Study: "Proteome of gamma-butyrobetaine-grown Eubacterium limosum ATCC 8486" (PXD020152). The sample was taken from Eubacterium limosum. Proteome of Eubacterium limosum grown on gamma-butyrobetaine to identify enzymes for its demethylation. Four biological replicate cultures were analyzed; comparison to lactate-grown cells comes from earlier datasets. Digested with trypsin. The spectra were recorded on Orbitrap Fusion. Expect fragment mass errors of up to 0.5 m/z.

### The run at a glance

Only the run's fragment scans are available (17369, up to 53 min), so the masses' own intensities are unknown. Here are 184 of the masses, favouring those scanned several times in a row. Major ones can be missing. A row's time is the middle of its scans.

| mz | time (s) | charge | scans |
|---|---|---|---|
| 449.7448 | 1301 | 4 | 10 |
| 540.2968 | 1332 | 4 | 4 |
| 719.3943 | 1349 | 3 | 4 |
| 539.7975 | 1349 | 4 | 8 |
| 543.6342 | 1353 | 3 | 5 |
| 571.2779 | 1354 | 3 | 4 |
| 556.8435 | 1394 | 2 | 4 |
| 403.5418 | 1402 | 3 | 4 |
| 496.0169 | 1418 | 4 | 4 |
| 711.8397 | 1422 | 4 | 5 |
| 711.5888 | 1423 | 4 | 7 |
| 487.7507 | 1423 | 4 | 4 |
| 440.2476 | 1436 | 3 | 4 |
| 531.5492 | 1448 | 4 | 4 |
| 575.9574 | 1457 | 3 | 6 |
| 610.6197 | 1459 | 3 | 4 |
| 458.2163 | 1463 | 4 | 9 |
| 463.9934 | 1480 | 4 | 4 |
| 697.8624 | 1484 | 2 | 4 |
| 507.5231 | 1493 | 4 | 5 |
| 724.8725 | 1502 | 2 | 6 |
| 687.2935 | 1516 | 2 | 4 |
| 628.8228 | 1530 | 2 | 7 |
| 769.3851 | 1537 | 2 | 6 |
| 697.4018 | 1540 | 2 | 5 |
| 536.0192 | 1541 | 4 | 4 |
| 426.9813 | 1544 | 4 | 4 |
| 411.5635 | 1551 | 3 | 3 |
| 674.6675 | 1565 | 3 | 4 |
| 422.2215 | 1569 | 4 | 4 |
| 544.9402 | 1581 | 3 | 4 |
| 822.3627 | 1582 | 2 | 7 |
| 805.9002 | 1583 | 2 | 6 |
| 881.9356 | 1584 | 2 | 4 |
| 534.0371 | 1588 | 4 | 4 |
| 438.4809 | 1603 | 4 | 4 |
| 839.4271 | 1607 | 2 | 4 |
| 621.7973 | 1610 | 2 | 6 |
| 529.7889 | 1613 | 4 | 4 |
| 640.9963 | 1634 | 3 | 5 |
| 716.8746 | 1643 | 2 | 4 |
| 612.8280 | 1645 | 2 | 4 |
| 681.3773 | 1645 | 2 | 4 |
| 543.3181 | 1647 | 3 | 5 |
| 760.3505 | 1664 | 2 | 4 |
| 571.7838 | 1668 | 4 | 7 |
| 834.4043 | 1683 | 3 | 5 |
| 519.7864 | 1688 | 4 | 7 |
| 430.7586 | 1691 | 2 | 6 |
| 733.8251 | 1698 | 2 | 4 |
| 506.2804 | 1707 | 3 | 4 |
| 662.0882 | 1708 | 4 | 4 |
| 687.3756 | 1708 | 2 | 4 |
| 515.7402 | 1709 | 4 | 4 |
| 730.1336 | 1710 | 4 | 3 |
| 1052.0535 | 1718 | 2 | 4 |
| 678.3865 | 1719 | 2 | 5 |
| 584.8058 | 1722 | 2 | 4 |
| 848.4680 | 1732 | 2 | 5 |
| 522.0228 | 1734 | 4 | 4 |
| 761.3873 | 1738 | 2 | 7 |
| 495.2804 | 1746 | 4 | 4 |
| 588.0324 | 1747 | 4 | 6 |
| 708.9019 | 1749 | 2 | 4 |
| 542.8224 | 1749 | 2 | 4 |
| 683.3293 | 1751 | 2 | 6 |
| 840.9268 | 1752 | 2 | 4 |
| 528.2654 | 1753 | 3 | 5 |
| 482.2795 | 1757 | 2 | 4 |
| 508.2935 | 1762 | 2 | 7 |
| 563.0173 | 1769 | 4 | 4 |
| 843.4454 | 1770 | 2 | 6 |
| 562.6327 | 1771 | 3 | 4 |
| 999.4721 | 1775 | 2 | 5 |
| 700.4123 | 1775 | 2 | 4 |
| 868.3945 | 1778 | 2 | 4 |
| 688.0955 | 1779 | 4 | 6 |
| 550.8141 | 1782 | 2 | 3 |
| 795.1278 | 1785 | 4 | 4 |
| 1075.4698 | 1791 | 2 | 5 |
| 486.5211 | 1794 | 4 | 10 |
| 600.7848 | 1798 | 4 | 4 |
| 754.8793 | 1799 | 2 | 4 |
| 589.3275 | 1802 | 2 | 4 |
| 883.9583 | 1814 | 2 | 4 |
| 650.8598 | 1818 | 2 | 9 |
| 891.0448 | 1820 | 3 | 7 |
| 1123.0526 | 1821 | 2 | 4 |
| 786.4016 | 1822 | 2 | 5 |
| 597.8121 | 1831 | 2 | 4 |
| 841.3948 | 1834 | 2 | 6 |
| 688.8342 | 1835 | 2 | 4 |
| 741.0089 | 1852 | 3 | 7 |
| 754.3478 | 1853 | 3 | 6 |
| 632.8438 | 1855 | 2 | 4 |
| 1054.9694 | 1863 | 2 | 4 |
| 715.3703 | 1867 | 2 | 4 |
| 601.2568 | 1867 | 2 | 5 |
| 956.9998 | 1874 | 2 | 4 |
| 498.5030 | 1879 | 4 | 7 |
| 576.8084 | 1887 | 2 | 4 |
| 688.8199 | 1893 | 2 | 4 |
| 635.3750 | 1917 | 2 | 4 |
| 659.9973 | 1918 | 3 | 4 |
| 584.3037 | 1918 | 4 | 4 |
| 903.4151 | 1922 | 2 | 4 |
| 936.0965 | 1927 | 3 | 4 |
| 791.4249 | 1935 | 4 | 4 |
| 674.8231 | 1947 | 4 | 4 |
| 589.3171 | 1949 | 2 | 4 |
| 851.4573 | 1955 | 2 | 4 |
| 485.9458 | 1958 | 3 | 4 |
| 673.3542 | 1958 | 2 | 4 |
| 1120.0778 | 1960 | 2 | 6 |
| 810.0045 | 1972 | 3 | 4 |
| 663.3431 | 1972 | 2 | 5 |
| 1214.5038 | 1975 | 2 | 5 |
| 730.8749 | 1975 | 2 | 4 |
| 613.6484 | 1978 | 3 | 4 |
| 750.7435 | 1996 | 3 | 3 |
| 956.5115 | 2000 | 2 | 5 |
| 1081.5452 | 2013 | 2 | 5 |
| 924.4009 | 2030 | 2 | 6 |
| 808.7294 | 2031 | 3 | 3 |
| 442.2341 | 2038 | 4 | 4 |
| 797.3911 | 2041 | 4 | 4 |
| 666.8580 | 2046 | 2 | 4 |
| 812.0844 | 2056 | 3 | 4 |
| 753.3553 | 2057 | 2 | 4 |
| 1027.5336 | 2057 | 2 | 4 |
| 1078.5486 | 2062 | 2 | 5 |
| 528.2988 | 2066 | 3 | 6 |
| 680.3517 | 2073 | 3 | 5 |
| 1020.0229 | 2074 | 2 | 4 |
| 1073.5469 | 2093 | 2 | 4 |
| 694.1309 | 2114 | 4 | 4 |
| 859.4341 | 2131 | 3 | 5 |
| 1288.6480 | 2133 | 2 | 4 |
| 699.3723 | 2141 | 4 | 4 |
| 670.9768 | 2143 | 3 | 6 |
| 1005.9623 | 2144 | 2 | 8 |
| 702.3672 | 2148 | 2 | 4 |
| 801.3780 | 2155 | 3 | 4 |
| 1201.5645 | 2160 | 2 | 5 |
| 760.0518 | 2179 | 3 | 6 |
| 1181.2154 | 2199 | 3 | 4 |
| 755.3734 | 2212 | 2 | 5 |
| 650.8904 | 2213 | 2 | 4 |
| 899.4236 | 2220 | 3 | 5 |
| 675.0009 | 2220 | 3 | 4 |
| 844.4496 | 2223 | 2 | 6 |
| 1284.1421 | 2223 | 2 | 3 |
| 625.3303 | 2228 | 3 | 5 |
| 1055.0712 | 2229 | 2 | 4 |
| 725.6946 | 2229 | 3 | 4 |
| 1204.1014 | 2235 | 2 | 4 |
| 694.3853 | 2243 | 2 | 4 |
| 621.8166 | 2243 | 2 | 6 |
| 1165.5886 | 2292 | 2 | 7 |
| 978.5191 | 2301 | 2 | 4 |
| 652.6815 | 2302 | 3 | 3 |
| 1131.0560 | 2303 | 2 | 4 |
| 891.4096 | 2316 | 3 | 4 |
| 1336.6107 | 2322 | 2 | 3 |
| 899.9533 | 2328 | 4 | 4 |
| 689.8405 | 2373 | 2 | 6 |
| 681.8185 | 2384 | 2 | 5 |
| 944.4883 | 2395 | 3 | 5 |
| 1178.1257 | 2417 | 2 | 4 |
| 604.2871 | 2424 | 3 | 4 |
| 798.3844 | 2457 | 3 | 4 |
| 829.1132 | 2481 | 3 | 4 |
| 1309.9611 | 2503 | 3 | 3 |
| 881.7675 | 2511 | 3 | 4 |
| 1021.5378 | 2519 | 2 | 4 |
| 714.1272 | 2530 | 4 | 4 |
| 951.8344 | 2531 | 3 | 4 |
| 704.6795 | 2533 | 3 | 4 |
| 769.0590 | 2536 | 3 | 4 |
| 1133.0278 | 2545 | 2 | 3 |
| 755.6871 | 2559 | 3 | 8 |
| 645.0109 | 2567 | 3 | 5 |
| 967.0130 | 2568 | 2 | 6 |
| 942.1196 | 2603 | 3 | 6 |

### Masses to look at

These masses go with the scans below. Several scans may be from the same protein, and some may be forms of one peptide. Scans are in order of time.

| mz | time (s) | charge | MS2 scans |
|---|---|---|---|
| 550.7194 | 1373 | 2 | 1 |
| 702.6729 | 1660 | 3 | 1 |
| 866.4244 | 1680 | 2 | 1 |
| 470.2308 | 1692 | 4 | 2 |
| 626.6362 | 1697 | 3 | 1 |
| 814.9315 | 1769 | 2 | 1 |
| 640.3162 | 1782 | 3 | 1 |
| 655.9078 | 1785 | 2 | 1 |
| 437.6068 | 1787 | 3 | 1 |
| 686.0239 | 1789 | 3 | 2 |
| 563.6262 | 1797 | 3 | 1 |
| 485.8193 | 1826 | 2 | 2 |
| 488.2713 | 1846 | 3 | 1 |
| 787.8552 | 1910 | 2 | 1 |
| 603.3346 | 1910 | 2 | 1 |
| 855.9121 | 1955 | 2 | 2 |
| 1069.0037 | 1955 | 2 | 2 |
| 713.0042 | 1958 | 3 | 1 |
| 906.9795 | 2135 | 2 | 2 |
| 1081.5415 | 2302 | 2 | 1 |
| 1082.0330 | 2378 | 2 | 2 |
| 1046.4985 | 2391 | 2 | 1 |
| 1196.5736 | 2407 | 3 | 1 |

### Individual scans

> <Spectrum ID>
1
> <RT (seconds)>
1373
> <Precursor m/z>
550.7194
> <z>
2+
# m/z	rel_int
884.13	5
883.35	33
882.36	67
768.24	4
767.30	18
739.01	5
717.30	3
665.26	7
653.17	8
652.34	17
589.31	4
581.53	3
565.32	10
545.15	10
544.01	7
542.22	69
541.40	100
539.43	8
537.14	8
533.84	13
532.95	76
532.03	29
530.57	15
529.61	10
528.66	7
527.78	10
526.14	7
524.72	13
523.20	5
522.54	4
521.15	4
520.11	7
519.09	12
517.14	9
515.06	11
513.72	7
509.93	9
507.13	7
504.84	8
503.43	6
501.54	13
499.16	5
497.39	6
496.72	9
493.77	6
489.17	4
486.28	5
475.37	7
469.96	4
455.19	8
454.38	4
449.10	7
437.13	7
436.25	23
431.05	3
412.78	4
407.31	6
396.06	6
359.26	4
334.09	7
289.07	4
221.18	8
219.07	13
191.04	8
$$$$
Annotation: 436.25 = y3 +FNR; 565.32 = y4 +E; 652.34 = y5 +S; 767.30 = y6 +D; 882.36 = y7 +D; 219.07 = b2 +SM; 334.09 = b3 +D; 449.10 = b4 +D; 665.26 = b6 +SE; 431.05 = b4-H2O; 191.04 = a2; 541.40 = precursor-H2O^2; 437.13 = y3 iso1; 653.17 = y5 iso1; 768.24 = y6 iso1; 883.35 = y7 iso1
Suggested sequence: SMDDSEFNR
P(correct): 99%

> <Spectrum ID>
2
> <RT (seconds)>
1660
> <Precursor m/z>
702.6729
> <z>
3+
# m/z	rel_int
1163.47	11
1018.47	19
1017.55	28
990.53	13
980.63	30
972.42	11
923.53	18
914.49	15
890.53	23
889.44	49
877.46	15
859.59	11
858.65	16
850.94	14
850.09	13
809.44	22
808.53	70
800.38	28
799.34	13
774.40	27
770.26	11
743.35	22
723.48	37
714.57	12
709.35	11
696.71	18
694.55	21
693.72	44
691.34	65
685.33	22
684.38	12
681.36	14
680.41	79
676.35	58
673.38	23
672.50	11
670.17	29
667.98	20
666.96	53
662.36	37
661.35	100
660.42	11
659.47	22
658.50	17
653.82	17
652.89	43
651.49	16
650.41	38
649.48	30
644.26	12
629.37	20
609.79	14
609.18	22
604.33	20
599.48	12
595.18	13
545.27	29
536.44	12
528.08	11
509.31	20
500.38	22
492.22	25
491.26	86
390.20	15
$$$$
Annotation: 390.20 = y3 +ENK; 491.26 = y4 +T; 604.33 = y5 +I; 661.35 = y6 +G; 774.40 = y7 +L; 889.44 = y8 +D; 1017.55 = y9 +Q; 509.31 = y9^2; 659.47 = y12^2 +DNA; 609.18 = b11^2; 666.96 = b12^2 +D; 723.48 = b13^2 +L; 808.53 = b15^2 +GI; 923.53 = b17^2 +TE; 980.63 = b18^2 +N; 684.38 = b6-H2O; 685.33 = b6-NH3; 850.09 = b16-H2O^2; 545.27 = b10^2 or y10^2; 696.71 = precursor-H2O^3; 492.22 = y4 iso1; 662.36 = y6 iso1; 890.53 = y8 iso1
Suggested sequence: MDKVDISDNAQDLGITENK
P(correct): 99%

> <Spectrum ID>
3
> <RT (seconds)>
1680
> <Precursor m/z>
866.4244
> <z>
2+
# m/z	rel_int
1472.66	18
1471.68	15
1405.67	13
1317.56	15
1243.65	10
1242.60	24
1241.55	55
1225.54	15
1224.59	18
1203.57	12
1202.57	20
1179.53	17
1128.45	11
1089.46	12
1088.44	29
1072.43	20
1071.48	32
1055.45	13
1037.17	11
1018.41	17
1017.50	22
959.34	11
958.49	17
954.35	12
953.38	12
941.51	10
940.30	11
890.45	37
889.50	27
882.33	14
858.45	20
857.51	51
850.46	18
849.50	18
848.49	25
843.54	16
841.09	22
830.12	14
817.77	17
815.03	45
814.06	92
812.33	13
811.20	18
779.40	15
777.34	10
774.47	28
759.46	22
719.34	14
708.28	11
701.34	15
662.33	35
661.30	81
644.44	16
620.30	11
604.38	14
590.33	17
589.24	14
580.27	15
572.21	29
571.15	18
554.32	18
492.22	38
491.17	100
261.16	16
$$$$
Relative to scan 2, the neutral mass is about 374.16 Da lighter. Shared peaks include scan 2's y4, y5, y6, y7, y8 and y9.
Annotation: 261.16 = y2 +NK; 491.17 = y4 +TE; 604.38 = y5 +I; 661.30 = y6 +G; 774.47 = y7 +L; 889.50 = y8 +D; 1017.50 = y9 +Q; 1088.44 = y10 +A; 1202.57 = y11 +N; 1317.56 = y12 +D; 759.46 = y14^2 +IS; 958.49 = b9; 1071.48 = b10 +L; 1128.45 = b11 +G; 1241.55 = b12 +I; 1471.68 = b14 +TE; 940.30 = b9-H2O; 1224.59 = b12-NH3; 857.51 = precursor-H2O^2; 492.22 = y4 iso1; 662.33 = y6 iso1; 959.34 = b9 iso1; 1018.41 = y9 iso1; 1072.43 = b10 iso1; 1089.46 = y10 iso1; 1203.57 = y11 iso1; 1225.54 = b12-NH3 iso1; 1242.60 = b12 iso1
Suggested sequence: VDISDNAQDLGITENK
P(correct): 99%

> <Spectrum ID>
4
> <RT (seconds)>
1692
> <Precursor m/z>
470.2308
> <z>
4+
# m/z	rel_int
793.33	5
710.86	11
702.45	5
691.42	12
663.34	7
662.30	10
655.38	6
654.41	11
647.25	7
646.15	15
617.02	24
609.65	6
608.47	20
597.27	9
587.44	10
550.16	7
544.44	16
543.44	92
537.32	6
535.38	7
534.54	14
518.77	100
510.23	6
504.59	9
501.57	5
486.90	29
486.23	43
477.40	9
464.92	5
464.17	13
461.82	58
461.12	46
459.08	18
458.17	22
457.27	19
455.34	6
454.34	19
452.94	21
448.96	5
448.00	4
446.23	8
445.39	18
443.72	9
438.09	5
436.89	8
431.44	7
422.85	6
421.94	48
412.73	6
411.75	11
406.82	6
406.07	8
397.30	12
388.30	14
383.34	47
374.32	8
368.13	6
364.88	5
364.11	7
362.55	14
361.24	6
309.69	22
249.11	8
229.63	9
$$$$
Annotation: 361.24 = y3 +SVR; 458.17 = y4 +P; 229.63 = y4^2; 421.94 = y7^2 +DRI; 486.23 = y8^2 +E; 543.44 = y9^2 +N; 617.02 = y10^2 +F; 411.75 = y10^3; 504.59 = y12^3 +MF; 368.13 = b3 +TEH; 646.15 = b5 +MF; 793.33 = b6 +F; 397.30 = b6^2; 454.34 = b7^2 +N; 518.77 = b8^2 +E; 654.41 = b10^2 +DR; 710.86 = b11^2 +I; 445.39 = b7-H2O^2; 647.25 = b5 iso1
Suggested sequence: TEHMFFNEDRIPSVR
P(correct): 99%

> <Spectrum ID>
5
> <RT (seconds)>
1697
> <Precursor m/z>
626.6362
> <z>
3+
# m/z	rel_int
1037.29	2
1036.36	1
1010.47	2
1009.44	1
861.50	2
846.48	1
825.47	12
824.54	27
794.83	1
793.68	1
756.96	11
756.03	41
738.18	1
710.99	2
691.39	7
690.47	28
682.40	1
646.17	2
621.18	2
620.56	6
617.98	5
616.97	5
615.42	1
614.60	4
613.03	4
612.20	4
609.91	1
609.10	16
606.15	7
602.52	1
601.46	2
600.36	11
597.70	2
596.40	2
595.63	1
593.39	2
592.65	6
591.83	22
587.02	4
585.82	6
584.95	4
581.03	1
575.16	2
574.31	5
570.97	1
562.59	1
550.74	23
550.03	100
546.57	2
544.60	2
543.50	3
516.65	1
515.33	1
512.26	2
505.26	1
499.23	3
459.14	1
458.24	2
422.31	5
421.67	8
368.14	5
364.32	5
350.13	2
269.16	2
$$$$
The same neutral mass as scan 4, at another charge and at about the same time. The peaks in common include that scan's b3, b11^2, y7^2, y9^2 and y10^2.
Annotation: 364.32 = y6^2; 421.67 = y7^2 +D; 543.50 = y9^2 +NE; 616.97 = y10^2 +F; 690.47 = y11^2 +F; 756.03 = y12^2 +M; 824.54 = y13^2 +H; 550.03 = y13^3; 368.14 = b3 +TEH; 499.23 = b4 +M; 710.99 = b11^2
Suggested sequence: TEHMFFNEDRIPSVR
P(correct): 99%

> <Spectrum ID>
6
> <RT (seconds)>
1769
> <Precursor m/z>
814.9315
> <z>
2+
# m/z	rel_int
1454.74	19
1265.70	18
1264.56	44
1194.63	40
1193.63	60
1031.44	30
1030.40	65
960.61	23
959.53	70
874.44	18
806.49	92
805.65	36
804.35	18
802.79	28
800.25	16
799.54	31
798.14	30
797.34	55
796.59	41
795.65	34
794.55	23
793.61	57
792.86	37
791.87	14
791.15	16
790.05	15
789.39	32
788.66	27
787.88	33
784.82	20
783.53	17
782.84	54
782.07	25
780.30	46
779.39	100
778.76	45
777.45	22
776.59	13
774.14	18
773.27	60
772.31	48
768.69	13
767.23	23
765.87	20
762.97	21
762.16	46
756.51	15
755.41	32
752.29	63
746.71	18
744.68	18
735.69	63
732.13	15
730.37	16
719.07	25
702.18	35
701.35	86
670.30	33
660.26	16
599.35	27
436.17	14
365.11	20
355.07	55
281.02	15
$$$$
Annotation: 755.41 = y7; 959.53 = y9 +FG; 1030.40 = y10 +A; 1193.63 = y11 +Y; 1264.56 = y12 +A; 701.35 = y13^2 +H; 365.11 = b3 +INH; 436.17 = b4 +A; 599.35 = b5 +Y; 670.30 = b6 +A; 874.44 = b8 +FG; 1454.74 = b14; 800.25 = b7-NH3; 805.65 = precursor-H2O^2; 756.51 = y7 iso1; 960.61 = y9 iso1; 1031.44 = y10 iso1; 1194.63 = y11 iso1; 1265.70 = y12 iso1
Suggested sequence: INHAYAFGGPELAIR
P(correct): 99%

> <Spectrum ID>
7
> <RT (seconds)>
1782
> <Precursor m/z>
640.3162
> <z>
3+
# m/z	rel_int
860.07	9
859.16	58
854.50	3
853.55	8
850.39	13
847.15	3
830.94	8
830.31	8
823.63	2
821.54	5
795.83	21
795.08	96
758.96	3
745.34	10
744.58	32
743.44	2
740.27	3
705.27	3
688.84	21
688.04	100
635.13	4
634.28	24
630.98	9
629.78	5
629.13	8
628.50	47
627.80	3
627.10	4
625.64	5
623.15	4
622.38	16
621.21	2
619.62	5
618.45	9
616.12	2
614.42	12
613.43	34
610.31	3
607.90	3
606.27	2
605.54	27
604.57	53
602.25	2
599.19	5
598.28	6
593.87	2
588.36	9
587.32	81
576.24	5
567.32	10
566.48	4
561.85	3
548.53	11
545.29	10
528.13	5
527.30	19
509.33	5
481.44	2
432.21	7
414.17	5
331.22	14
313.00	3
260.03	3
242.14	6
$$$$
Annotation: 688.04 = y12^2; 744.58 = y13^2 +I; 795.08 = y14^2 +T; 830.31 = y15^2 +A; 859.16 = y16^2 +G; 260.03 = b3 +DSG; 331.22 = b4 +A; 432.21 = b5 +T; 545.29 = b6 +I; 414.17 = b5-H2O; 527.30 = b6-H2O; 634.28 = precursor-H2O^3; 528.13 = b6-H2O iso1
Suggested sequence: DSGATIPITHFTC[Carbamidomethyl]IGNSK
P(correct): 90%

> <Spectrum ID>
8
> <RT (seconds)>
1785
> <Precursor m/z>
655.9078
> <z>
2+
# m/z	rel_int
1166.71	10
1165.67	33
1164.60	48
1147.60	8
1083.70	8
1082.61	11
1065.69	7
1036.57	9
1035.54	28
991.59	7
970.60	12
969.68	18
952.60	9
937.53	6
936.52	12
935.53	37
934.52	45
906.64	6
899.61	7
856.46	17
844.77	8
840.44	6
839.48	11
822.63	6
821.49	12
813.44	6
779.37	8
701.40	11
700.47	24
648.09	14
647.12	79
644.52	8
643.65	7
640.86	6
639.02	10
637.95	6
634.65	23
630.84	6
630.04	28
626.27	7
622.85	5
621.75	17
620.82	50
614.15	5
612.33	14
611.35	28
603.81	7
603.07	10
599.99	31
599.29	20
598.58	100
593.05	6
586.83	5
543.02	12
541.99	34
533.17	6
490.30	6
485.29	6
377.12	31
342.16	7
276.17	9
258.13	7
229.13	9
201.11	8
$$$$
Annotation: 276.17 = y2 +EK; 377.12 = y3 +T; 490.30 = y4 +I; 700.47 = y6 +PL; 856.46 = y7 +R; 969.68 = y8 +I; 485.29 = y8^2; 1082.61 = y9 +I; 541.99 = y9^2; 598.58 = y10^2 +I; 229.13 = b2 +DI; 342.16 = b3 +I; 611.35 = b5 +IR; 821.49 = b7 +PL; 934.52 = b8 +I; 1035.54 = b9 +T; 1164.60 = b10 +E; 258.13 = y2-H2O; 839.48 = y7-NH3; 952.60 = y8-NH3; 1065.69 = y9-NH3; 1147.60 = b10-NH3; 201.11 = a2; 906.64 = a8; 647.12 = precursor-H2O^2; 612.33 = b5 iso1; 701.40 = y6 iso1; 822.63 = b7 iso1; 840.44 = y7-NH3 iso1; 970.60 = y8 iso1; 1036.57 = b9 iso1; 1083.70 = y9 iso1; 1165.67 = b10 iso1
Suggested sequence: DIIIRPLITEK
P(correct): 99%

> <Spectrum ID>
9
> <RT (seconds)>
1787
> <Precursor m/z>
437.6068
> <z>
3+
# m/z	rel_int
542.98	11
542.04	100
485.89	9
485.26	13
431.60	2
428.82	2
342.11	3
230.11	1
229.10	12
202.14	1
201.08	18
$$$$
Same neutral mass as scan 8, at another charge and at about the same time. Recurring here: scan 8's b2, b3, y8^2 and y9^2.
Annotation: 428.82 = y7^2; 485.26 = y8^2 +I; 542.04 = y9^2 +I; 229.10 = b2 +DI; 342.11 = b3 +I; 201.08 = a2; 431.60 = precursor-H2O^3
Suggested sequence: DIIIRPLITEK
P(correct): 90%

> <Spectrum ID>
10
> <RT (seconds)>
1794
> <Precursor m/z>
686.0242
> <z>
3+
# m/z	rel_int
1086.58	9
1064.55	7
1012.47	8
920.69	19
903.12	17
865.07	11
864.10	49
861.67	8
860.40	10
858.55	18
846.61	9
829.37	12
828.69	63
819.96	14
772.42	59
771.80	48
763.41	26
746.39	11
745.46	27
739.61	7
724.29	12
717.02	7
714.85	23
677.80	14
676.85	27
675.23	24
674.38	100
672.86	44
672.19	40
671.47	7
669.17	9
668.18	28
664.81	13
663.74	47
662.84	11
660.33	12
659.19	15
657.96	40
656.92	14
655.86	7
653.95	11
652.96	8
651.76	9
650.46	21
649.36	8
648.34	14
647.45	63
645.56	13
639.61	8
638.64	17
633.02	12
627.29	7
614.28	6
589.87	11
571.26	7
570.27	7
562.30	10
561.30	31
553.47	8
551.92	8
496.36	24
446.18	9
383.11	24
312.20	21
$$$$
Annotation: 446.18 = y4; 561.30 = y5 +D; 674.38 = y6 +L; 745.46 = y7 +A; 860.40 = y8 +D; 551.92 = y10^2 +KN; 657.96 = y12^2 +PD; 714.85 = y13^2 +N; 771.80 = y14^2 +N; 828.69 = y15^2 +L; 864.10 = y16^2 +A; 920.69 = y17^2 +I; 614.28 = y17^3; 312.20 = b3-H2O; 383.11 = b4-H2O; 496.36 = b5-H2O; 724.29 = b7-H2O; 1064.55 = b10-H2O; 589.87 = b11-H2O^2; 647.45 = b12-H2O^2; 846.61 = b16-H2O^2; 903.12 = b17-H2O^2; 562.30 = y5 iso1; 675.23 = y6 iso1; 746.39 = y7 iso1
Suggested sequence: ESIALNNPDKNDALDVLSK
P(correct): 99%

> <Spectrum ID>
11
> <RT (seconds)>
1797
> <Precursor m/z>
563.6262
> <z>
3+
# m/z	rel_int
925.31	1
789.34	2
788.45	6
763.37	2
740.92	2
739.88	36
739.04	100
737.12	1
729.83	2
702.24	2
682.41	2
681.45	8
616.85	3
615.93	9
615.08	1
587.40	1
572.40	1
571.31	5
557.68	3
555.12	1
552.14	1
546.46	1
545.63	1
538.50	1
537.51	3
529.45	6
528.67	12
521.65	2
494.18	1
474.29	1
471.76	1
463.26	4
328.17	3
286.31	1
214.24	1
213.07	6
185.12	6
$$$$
Annotation: 571.31 = y5; 615.93 = y11^2; 681.45 = y12^2 +M; 739.04 = y13^2 +D; 788.45 = y14^2 +V; 213.07 = b2 +LV; 328.17 = b3 +D; 528.67 = y9-H2O^2; 185.12 = a2; 557.68 = precursor-H2O^3; 572.40 = y5 iso1
Suggested sequence: LVDMGVKEDMPDLVK
P(correct): 99%

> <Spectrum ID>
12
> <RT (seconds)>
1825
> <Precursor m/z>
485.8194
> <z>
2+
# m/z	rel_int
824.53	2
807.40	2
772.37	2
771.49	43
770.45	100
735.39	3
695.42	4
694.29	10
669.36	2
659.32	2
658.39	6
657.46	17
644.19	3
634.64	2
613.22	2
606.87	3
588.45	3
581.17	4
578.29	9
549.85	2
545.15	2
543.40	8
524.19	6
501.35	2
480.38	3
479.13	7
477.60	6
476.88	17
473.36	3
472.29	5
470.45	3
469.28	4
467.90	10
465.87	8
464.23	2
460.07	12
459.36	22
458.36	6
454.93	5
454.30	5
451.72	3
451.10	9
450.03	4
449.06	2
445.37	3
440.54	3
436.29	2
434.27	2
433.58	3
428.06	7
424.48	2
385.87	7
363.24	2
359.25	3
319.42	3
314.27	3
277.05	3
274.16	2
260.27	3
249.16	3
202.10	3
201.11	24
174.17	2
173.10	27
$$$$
Annotation: 260.27 = y2 +IK; 359.25 = y3 +V; 472.29 = y4 +L; 543.40 = y5 +A; 657.46 = y6 +N; 770.45 = y7 +L; 201.11 = b2 +TV; 314.27 = b3 +L; 824.53 = b8; 694.29 = b7-NH3; 807.40 = b8-NH3; 173.10 = a2; 476.88 = precursor-H2O^2; 658.39 = y6 iso1; 695.42 = b7-NH3 iso1; 771.49 = y7 iso1
Suggested sequence: TVLNALVIK
P(correct): 99%

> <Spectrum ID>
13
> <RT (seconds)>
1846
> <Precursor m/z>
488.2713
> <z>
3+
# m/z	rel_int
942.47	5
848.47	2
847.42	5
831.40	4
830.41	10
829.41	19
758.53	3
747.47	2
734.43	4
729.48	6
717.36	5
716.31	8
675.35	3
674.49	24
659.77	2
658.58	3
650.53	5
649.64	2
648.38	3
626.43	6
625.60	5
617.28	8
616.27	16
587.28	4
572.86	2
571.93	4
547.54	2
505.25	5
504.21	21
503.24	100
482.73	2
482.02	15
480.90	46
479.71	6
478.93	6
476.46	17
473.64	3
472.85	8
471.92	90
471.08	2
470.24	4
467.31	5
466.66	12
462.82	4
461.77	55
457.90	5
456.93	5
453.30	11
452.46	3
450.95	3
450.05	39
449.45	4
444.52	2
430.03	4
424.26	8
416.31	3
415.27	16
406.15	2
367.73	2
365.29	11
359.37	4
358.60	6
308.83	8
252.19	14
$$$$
Annotation: 406.15 = y3 +MQK; 503.24 = y4 +P; 252.19 = y4^2; 616.27 = y5 +L; 729.48 = y6 +L; 365.29 = y6^2; 734.43 = b6; 367.73 = b6^2; 847.42 = b7 +L; 424.26 = b7^2; 480.90 = b8^2 +L; 587.28 = b5-H2O; 829.41 = b7-H2O; 415.27 = b7-H2O^2; 471.92 = b8-H2O^2; 504.21 = y4 iso1; 617.28 = y5 iso1; 830.41 = b7-H2O iso1; 848.47 = b7 iso1
Suggested sequence: EKYLAELLPMQK
P(correct): 99%

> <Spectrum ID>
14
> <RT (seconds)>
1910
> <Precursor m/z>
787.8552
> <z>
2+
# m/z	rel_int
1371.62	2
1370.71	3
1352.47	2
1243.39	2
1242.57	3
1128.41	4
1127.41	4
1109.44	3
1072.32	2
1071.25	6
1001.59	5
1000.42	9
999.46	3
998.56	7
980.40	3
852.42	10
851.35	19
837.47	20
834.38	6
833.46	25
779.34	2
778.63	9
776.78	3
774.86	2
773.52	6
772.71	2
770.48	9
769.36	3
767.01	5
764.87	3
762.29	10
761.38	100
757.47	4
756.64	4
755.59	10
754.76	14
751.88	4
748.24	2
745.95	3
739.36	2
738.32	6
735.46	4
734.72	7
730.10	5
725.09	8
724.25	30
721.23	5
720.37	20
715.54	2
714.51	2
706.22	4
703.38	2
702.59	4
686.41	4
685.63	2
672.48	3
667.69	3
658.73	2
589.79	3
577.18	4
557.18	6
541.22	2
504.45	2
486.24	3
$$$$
Annotation: 577.18 = y5; 724.25 = y6 +F; 837.47 = y7 +I; 1000.42 = y8 +Y; 738.32 = b6; 851.35 = b7 +I; 998.56 = b8 +F; 1127.41 = b9 +E; 1242.57 = b10 +D; 706.22 = y6-H2O; 486.24 = b4-H2O; 557.18 = b5-H2O; 833.46 = b7-H2O; 980.40 = b8-H2O; 1109.44 = b9-H2O; 1352.47 = b11-H2O; 720.37 = b6-H2O or b12-H2O^2; 778.63 = precursor-H2O^2; 725.09 = y6 iso1; 739.36 = b6 iso1; 852.42 = b7 iso1; 999.46 = b8 iso1; 1001.59 = y8 iso1; 1243.39 = b10 iso1
Suggested sequence: EKMDAYIFEDQSV
P(correct): 99%

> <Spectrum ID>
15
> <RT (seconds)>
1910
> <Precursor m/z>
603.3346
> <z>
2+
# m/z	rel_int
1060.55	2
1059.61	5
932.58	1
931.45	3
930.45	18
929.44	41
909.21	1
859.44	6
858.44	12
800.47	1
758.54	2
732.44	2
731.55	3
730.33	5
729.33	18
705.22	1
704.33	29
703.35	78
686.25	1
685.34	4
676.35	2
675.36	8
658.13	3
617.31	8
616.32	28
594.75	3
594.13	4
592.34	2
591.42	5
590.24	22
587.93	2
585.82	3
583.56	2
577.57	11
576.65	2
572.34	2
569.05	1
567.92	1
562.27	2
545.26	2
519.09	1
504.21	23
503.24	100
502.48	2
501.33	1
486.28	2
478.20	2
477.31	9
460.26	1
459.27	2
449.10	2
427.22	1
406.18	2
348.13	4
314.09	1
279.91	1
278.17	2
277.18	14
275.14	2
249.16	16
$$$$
Compared with scan 13, this peptide measures about 257.14 Da lighter. Shared peaks include scan 13's y4, y5 and y6. Moved by the same mass: that scan's b6 to 477.31 (b4 here), b7 to 590.24 (b5 here).
Annotation: 503.24 = y4; 616.32 = y5 +L; 729.33 = y6 +L; 858.44 = y7 +E; 929.44 = y8 +A; 277.18 = b2 +YL; 348.13 = b3 +A; 477.31 = b4 +E; 590.24 = b5 +L; 703.35 = b6 +L; 931.45 = b8 +PM; 1059.61 = b9 +Q; 572.34 = b5-H2O; 685.34 = b6-H2O; 249.16 = a2; 675.36 = a6; 478.20 = b4 iso1; 504.21 = y4 iso1; 591.42 = b5 iso1; 617.31 = y5 iso1; 686.25 = b6-H2O iso1; 704.33 = b6 iso1; 730.33 = y6 iso1; 859.44 = y7 iso1; 930.45 = y8 iso1; 932.58 = b8 iso1; 1060.55 = b9 iso1
Suggested sequence: YLAELLPMQK
P(correct): 99%

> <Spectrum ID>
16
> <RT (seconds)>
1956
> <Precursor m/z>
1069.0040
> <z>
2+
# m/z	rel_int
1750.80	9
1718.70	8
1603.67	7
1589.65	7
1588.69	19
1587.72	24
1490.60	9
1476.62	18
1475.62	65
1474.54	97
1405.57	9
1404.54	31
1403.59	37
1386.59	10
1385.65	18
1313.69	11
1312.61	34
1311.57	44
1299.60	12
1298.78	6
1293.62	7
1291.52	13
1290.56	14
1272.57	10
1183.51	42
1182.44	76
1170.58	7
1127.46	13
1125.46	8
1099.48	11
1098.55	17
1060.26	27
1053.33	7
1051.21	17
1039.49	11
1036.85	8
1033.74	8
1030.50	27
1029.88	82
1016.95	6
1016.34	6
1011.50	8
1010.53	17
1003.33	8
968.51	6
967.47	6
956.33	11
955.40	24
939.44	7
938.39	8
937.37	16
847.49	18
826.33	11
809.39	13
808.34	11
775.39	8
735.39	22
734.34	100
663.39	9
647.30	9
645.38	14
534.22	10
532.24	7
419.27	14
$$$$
Annotation: 419.27 = y5; 534.22 = y6 +D; 647.30 = y7 +L; 734.34 = y8 +S; 847.49 = y9 +I; 1010.53 = y10 +Y; 1125.46 = y11 +D; 1182.44 = y12 +G; 1311.57 = y13 +E; 1474.54 = y14 +Y; 1587.72 = y15 +I; 1750.80 = y16 +Y; 663.39 = b6; 826.33 = b7 +Y; 955.40 = b8 +E; 1127.46 = b10 +GD; 1290.56 = b11 +Y; 1403.59 = b12 +I; 1490.60 = b13 +S; 1603.67 = b14 +L; 1718.70 = b15 +D; 1293.62 = y13-H2O; 532.24 = b5-H2O; 645.38 = b6-H2O; 808.34 = b7-H2O; 809.39 = b7-NH3; 937.37 = b8-H2O; 1272.57 = b11-H2O; 1385.65 = b12-H2O; 1060.26 = precursor-H2O^2; 735.39 = y8 iso1; 956.33 = b8 iso1; 1011.50 = y10 iso1; 1183.51 = y12 iso1; 1291.52 = b11 iso1; 1312.61 = y13 iso1; 1386.59 = b12-H2O iso1; 1404.54 = b12 iso1; 1475.62 = y14 iso1; 1588.69 = y15 iso1
Suggested sequence: VGTEYIYEGDYISLDGSAGK
P(correct): 99%

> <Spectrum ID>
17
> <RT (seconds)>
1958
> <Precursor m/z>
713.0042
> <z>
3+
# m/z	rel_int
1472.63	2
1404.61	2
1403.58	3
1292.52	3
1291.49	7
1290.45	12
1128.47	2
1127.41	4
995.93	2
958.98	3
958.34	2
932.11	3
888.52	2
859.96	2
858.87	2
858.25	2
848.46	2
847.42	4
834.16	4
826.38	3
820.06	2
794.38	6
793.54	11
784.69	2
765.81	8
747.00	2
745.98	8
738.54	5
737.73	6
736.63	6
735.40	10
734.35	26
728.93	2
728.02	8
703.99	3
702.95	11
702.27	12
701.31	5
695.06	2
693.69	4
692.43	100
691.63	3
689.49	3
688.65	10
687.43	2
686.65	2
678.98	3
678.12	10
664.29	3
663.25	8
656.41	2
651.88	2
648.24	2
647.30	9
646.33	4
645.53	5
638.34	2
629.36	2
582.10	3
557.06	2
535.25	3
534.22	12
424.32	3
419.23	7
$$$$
Same neutral mass as scan 16, in a different charge state and at about the same time. Shared peaks include scan 16's b10, b11, b12, y5, y6, y7, y8 and y9.
Annotation: 419.23 = y5; 534.22 = y6 +D; 647.30 = y7 +L; 734.35 = y8 +S; 847.42 = y9 +I; 424.32 = y9^2; 656.41 = y13^2; 737.73 = y14^2 +Y; 663.25 = b6; 826.38 = b7 +Y; 1127.41 = b10 +EGD; 1290.45 = b11 +Y; 1403.58 = b12 +I; 702.27 = b12^2; 745.98 = b13^2 +S; 859.96 = b15^2 +LD; 1472.63 = b13-H2O; 793.54 = b14-H2O^2; 535.25 = y6 iso1; 648.24 = y7 iso1; 664.29 = b6 iso1; 735.40 = y8 iso1; 848.46 = y9 iso1; 1128.47 = b10 iso1; 1291.49 = b11 iso1; 1404.61 = b12 iso1
Suggested sequence: VGTEYIYEGDYISLDGSAGK
P(correct): 90%

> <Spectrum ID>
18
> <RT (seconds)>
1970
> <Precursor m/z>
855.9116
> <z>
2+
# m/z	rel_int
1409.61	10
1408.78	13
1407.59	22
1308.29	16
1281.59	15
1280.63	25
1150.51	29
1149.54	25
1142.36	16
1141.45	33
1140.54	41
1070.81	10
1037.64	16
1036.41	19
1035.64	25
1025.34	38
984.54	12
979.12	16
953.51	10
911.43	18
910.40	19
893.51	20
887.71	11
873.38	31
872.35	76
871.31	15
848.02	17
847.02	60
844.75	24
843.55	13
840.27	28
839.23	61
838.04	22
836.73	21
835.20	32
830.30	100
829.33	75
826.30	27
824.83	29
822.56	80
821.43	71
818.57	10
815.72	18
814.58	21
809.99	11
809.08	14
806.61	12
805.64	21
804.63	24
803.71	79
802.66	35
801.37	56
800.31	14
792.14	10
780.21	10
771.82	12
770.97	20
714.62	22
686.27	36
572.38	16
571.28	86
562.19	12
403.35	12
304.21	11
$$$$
Annotation: none
Suggested sequence: none found

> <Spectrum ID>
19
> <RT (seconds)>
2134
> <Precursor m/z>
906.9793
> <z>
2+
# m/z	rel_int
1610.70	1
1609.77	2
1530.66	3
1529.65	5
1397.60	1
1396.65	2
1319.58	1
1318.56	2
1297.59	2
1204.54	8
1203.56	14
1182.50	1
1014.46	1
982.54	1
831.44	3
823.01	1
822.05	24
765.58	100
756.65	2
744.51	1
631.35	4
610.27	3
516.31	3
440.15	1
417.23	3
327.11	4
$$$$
Annotation: 417.23 = y5; 516.31 = y6 +V; 631.35 = y7 +D; 831.44 = y9 +SI; 1203.56 = y12 +PFQ; 1529.65 = y15 +PND; 765.58 = y15^2; 822.05 = y16^2 +L; 610.27 = b6; 982.54 = b9 +PFQ; 1182.50 = b11 +SI; 1297.59 = b12 +D; 1396.65 = b13 +V; 1609.77 = b16 +GGV; 1204.54 = y12 iso1; 1397.60 = b13 iso1; 1530.66 = y15 iso1; 1610.70 = b16 iso1
Suggested sequence: GILPNDPFQSIDVGGVGK
P(correct): 99%

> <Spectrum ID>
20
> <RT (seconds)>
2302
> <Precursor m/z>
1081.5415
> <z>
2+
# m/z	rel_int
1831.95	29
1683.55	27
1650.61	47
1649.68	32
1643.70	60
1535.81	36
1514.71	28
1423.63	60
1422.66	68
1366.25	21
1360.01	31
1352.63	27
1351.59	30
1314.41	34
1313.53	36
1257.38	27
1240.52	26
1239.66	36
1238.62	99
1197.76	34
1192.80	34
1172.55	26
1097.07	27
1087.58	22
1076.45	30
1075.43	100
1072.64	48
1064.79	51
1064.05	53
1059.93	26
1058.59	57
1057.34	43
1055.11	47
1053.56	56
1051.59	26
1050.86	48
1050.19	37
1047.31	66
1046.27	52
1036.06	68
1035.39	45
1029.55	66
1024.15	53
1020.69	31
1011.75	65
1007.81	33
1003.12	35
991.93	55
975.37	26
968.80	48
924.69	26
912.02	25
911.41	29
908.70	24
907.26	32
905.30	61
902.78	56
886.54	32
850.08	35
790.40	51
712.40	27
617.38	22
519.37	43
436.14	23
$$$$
Annotation: 519.37 = y5; 790.40 = y8 +AAE; 905.30 = y9 +D; 1075.43 = y11 +GI; 1238.62 = y12 +Y; 1351.59 = y13 +L; 1422.66 = y14 +A; 1535.81 = y15 +I; 1649.68 = y16 +N; 924.69 = b9; 1087.58 = b10 +Y; 1257.38 = b12 +GI; 1514.71 = b15 +DAA; 1643.70 = b16 +E; 712.40 = a7; 1072.64 = precursor-H2O^2; 1076.45 = y11 iso1; 1239.66 = y12 iso1; 1352.63 = y13 iso1; 1423.63 = y14 iso1
Suggested sequence: NGEIVNIALYGIDAAEGETGR
P(correct): 99%

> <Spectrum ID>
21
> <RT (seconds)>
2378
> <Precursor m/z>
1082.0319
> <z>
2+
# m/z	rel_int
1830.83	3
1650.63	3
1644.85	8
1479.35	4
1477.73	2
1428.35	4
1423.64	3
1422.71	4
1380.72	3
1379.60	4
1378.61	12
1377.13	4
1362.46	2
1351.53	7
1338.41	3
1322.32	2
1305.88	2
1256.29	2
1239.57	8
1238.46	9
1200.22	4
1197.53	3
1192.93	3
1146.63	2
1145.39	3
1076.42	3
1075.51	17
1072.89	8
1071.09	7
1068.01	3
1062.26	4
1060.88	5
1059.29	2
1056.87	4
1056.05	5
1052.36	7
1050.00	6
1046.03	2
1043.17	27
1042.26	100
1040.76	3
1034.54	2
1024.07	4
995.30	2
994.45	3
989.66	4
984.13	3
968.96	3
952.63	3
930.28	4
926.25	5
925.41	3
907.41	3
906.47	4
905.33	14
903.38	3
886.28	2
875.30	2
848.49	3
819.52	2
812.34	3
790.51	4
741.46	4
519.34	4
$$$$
Against scan 20, this peptide measures about 0.98 Da heavier. Recurring here: scan 20's y5, y8, y9, y11, y12, y13 and y14.
Annotation: 519.34 = y5; 790.51 = y8 +AAE; 905.33 = y9 +D; 1075.51 = y11 +GI; 1238.46 = y12 +Y; 1351.53 = y13 +L; 1422.71 = y14 +A; 741.46 = b7; 812.34 = b8 +A; 925.41 = b9 +L; 1644.85 = b16; 1830.83 = b18 +GE; 1072.89 = precursor-H2O^2; 906.47 = y9 iso1; 1076.42 = y11 iso1; 1239.57 = y12 iso1; 1423.64 = y14 iso1
Suggested sequence: N[Deamidated]GEIVNIALYGIDAAEGETGR
P(correct): 60%
Alternative assignments: NGEIVN[Deamidated]IALYGIDAAEGETGR (30%)
The peaks do not settle the modification site.

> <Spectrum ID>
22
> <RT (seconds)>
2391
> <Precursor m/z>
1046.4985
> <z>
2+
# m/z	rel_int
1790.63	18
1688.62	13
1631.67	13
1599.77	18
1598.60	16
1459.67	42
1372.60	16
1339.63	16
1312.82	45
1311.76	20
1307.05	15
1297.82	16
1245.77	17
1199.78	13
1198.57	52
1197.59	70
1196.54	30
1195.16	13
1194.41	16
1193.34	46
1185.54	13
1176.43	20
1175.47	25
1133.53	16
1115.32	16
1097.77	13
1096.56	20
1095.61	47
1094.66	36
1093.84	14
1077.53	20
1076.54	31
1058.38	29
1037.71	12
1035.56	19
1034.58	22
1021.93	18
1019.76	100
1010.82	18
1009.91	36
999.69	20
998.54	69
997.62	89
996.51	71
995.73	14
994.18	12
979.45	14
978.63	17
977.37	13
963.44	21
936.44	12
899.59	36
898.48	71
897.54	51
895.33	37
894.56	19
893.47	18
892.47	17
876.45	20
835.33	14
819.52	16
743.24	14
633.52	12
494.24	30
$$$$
Annotation: 494.24 = y4; 963.44 = y8; 1034.58 = y9 +A; 1197.59 = y10 +Y; 1312.82 = y11 +D; 1459.67 = y12 +F; 1631.67 = y14 +GD; 895.33 = b10; 1058.38 = b11 +Y; 1372.60 = b14 +ANE; 1598.60 = b16 +LI; 1037.71 = precursor-H2O^2; 1198.57 = y10 iso1; 1599.77 = b16 iso1
Suggested sequence: GSASTGGDFDYANELISFIK
P(correct): 90%

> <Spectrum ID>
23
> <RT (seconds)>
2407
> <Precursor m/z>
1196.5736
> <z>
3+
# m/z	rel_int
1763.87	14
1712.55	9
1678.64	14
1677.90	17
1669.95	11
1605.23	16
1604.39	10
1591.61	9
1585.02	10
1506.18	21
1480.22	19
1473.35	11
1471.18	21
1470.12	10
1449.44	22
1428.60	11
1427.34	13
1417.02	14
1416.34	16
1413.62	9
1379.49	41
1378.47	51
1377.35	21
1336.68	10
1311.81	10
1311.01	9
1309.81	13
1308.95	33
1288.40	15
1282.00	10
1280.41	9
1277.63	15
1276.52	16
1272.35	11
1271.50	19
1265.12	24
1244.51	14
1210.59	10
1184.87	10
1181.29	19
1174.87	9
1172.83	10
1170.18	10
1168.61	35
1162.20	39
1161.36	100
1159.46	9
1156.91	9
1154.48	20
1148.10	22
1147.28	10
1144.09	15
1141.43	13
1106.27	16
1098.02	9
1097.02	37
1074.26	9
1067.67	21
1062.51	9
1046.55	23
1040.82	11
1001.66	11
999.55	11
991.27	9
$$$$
Annotation: 1046.55 = y9; 1161.36 = y10 +D; 1276.52 = y11 +D; 1377.35 = y12 +T; 1591.61 = y14 +TI; 1106.27 = b21^2; 1271.50 = b24^2 +TDD; 1677.90 = b31^2; 1097.02 = b21-H2O^2; 1162.20 = y10 iso1; 1277.63 = y11 iso1
Suggested sequence: VHM[Oxidation]VDC[Carbamidomethyl]PIVEGAFAGVVQATITDDPEEIMNVSK
P(correct): 90%

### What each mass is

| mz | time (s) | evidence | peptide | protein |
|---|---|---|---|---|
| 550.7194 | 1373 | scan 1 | SMDDSEFNR | rplW |
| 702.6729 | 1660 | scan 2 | MDKVDISDNAQDLGITENK | LytR family transcriptional regulator (A0AAC9QV65) |
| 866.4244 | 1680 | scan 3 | VDISDNAQDLGITENK | LytR family transcriptional regulator (A0AAC9QV65) |
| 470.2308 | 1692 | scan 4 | TEHMFFNEDRIPSVR | Pyruvate, phosphate dikinase (A0AAC9QWD3) |
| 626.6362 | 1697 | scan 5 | TEHMFFNEDRIPSVR | Pyruvate, phosphate dikinase (A0AAC9QWD3) |
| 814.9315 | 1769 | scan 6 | INHAYAFGGPELAIR | LytR family transcriptional regulator (A0AAC9QV65) |
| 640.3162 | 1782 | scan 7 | DSGATIPITHFTC[Carbamidomethyl]IGNSK | Methylenetetrahydrofolate reductase (A0AAC9QX94) |
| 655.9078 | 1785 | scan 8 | DIIIRPLITEK | rplW |
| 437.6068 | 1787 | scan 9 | DIIIRPLITEK | rplW |
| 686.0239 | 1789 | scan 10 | ESIALNNPDKNDALDVLSK | cobT |
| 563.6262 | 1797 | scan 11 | LVDMGVKEDMPDLVK | cobT |
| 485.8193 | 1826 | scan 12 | TVLNALVIK | LytR family transcriptional regulator (A0AAC9QV65) |
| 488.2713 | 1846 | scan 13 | EKYLAELLPMQK | Pyruvate, phosphate dikinase (A0AAC9QWD3) |
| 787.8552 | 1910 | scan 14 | EKMDAYIFEDQSV | LytR family transcriptional regulator (A0AAC9QV65) |
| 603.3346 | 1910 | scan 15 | YLAELLPMQK | Pyruvate, phosphate dikinase (A0AAC9QWD3) |
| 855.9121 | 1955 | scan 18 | not assigned | - |
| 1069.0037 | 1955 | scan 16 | VGTEYIYEGDYISLDGSAGK | Pyruvate, phosphate dikinase (A0AAC9QWD3) |
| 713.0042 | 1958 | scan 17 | VGTEYIYEGDYISLDGSAGK | Pyruvate, phosphate dikinase (A0AAC9QWD3) |
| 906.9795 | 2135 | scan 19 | GILPNDPFQSIDVGGVGK | Pyruvate, phosphate dikinase (A0AAC9QWD3) |
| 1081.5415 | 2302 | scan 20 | NGEIVNIALYGIDAAEGETGR | LytR family transcriptional regulator (A0AAC9QV65) |
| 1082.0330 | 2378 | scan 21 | N[Deamidated]GEIVNIALYGIDAAEGETGR (site uncertain) | LytR family transcriptional regulator (A0AAC9QV65) |
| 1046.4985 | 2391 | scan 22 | GSASTGGDFDYANELISFIK | Methylenetetrahydrofolate reductase (A0AAC9QX94) |
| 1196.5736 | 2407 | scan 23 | VHM[Oxidation]VDC[Carbamidomethyl]PIVEGAFAGVVQATITDDPEEIMNVSK | dhaM |

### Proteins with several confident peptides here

- Scans 1, 8 and 9: 2 peptides of Large ribosomal subunit protein uL23 (rplW, A0A0U3FNA4). These scans cover residues 6-25 of its 96 residues.
- Scans 2, 3, 6, 12, 14, 20 and 21: 6 peptides of LytR family transcriptional regulator (B2M23_14055, A0AAC9QV65). These scans cover residues 45-84, 121-135, 218-226 and 301-313 of its 313 residues.
- Scans 4, 5, 13, 15, 16, 17 and 19: 5 peptides of Pyruvate, phosphate dikinase (B2M23_15665, A0AAC9QWD3). These scans cover residues 484-503, 561-575, 587-598 and 792-809 of its 875 residues.
- Scans 7 and 22: 2 peptides of Methylenetetrahydrofolate reductase (B2M23_18520, A0AAC9QX94). These scans cover residues 67-84 and 112-131 of its 285 residues.
- Scans 10 and 11: 2 peptides of Nicotinate-nucleotide--dimethylbenzimidazole phosphoribosyltransferase (cobT, A0AAC9QSG4). These scans cover residues 113-127 and 226-244 of its 358 residues.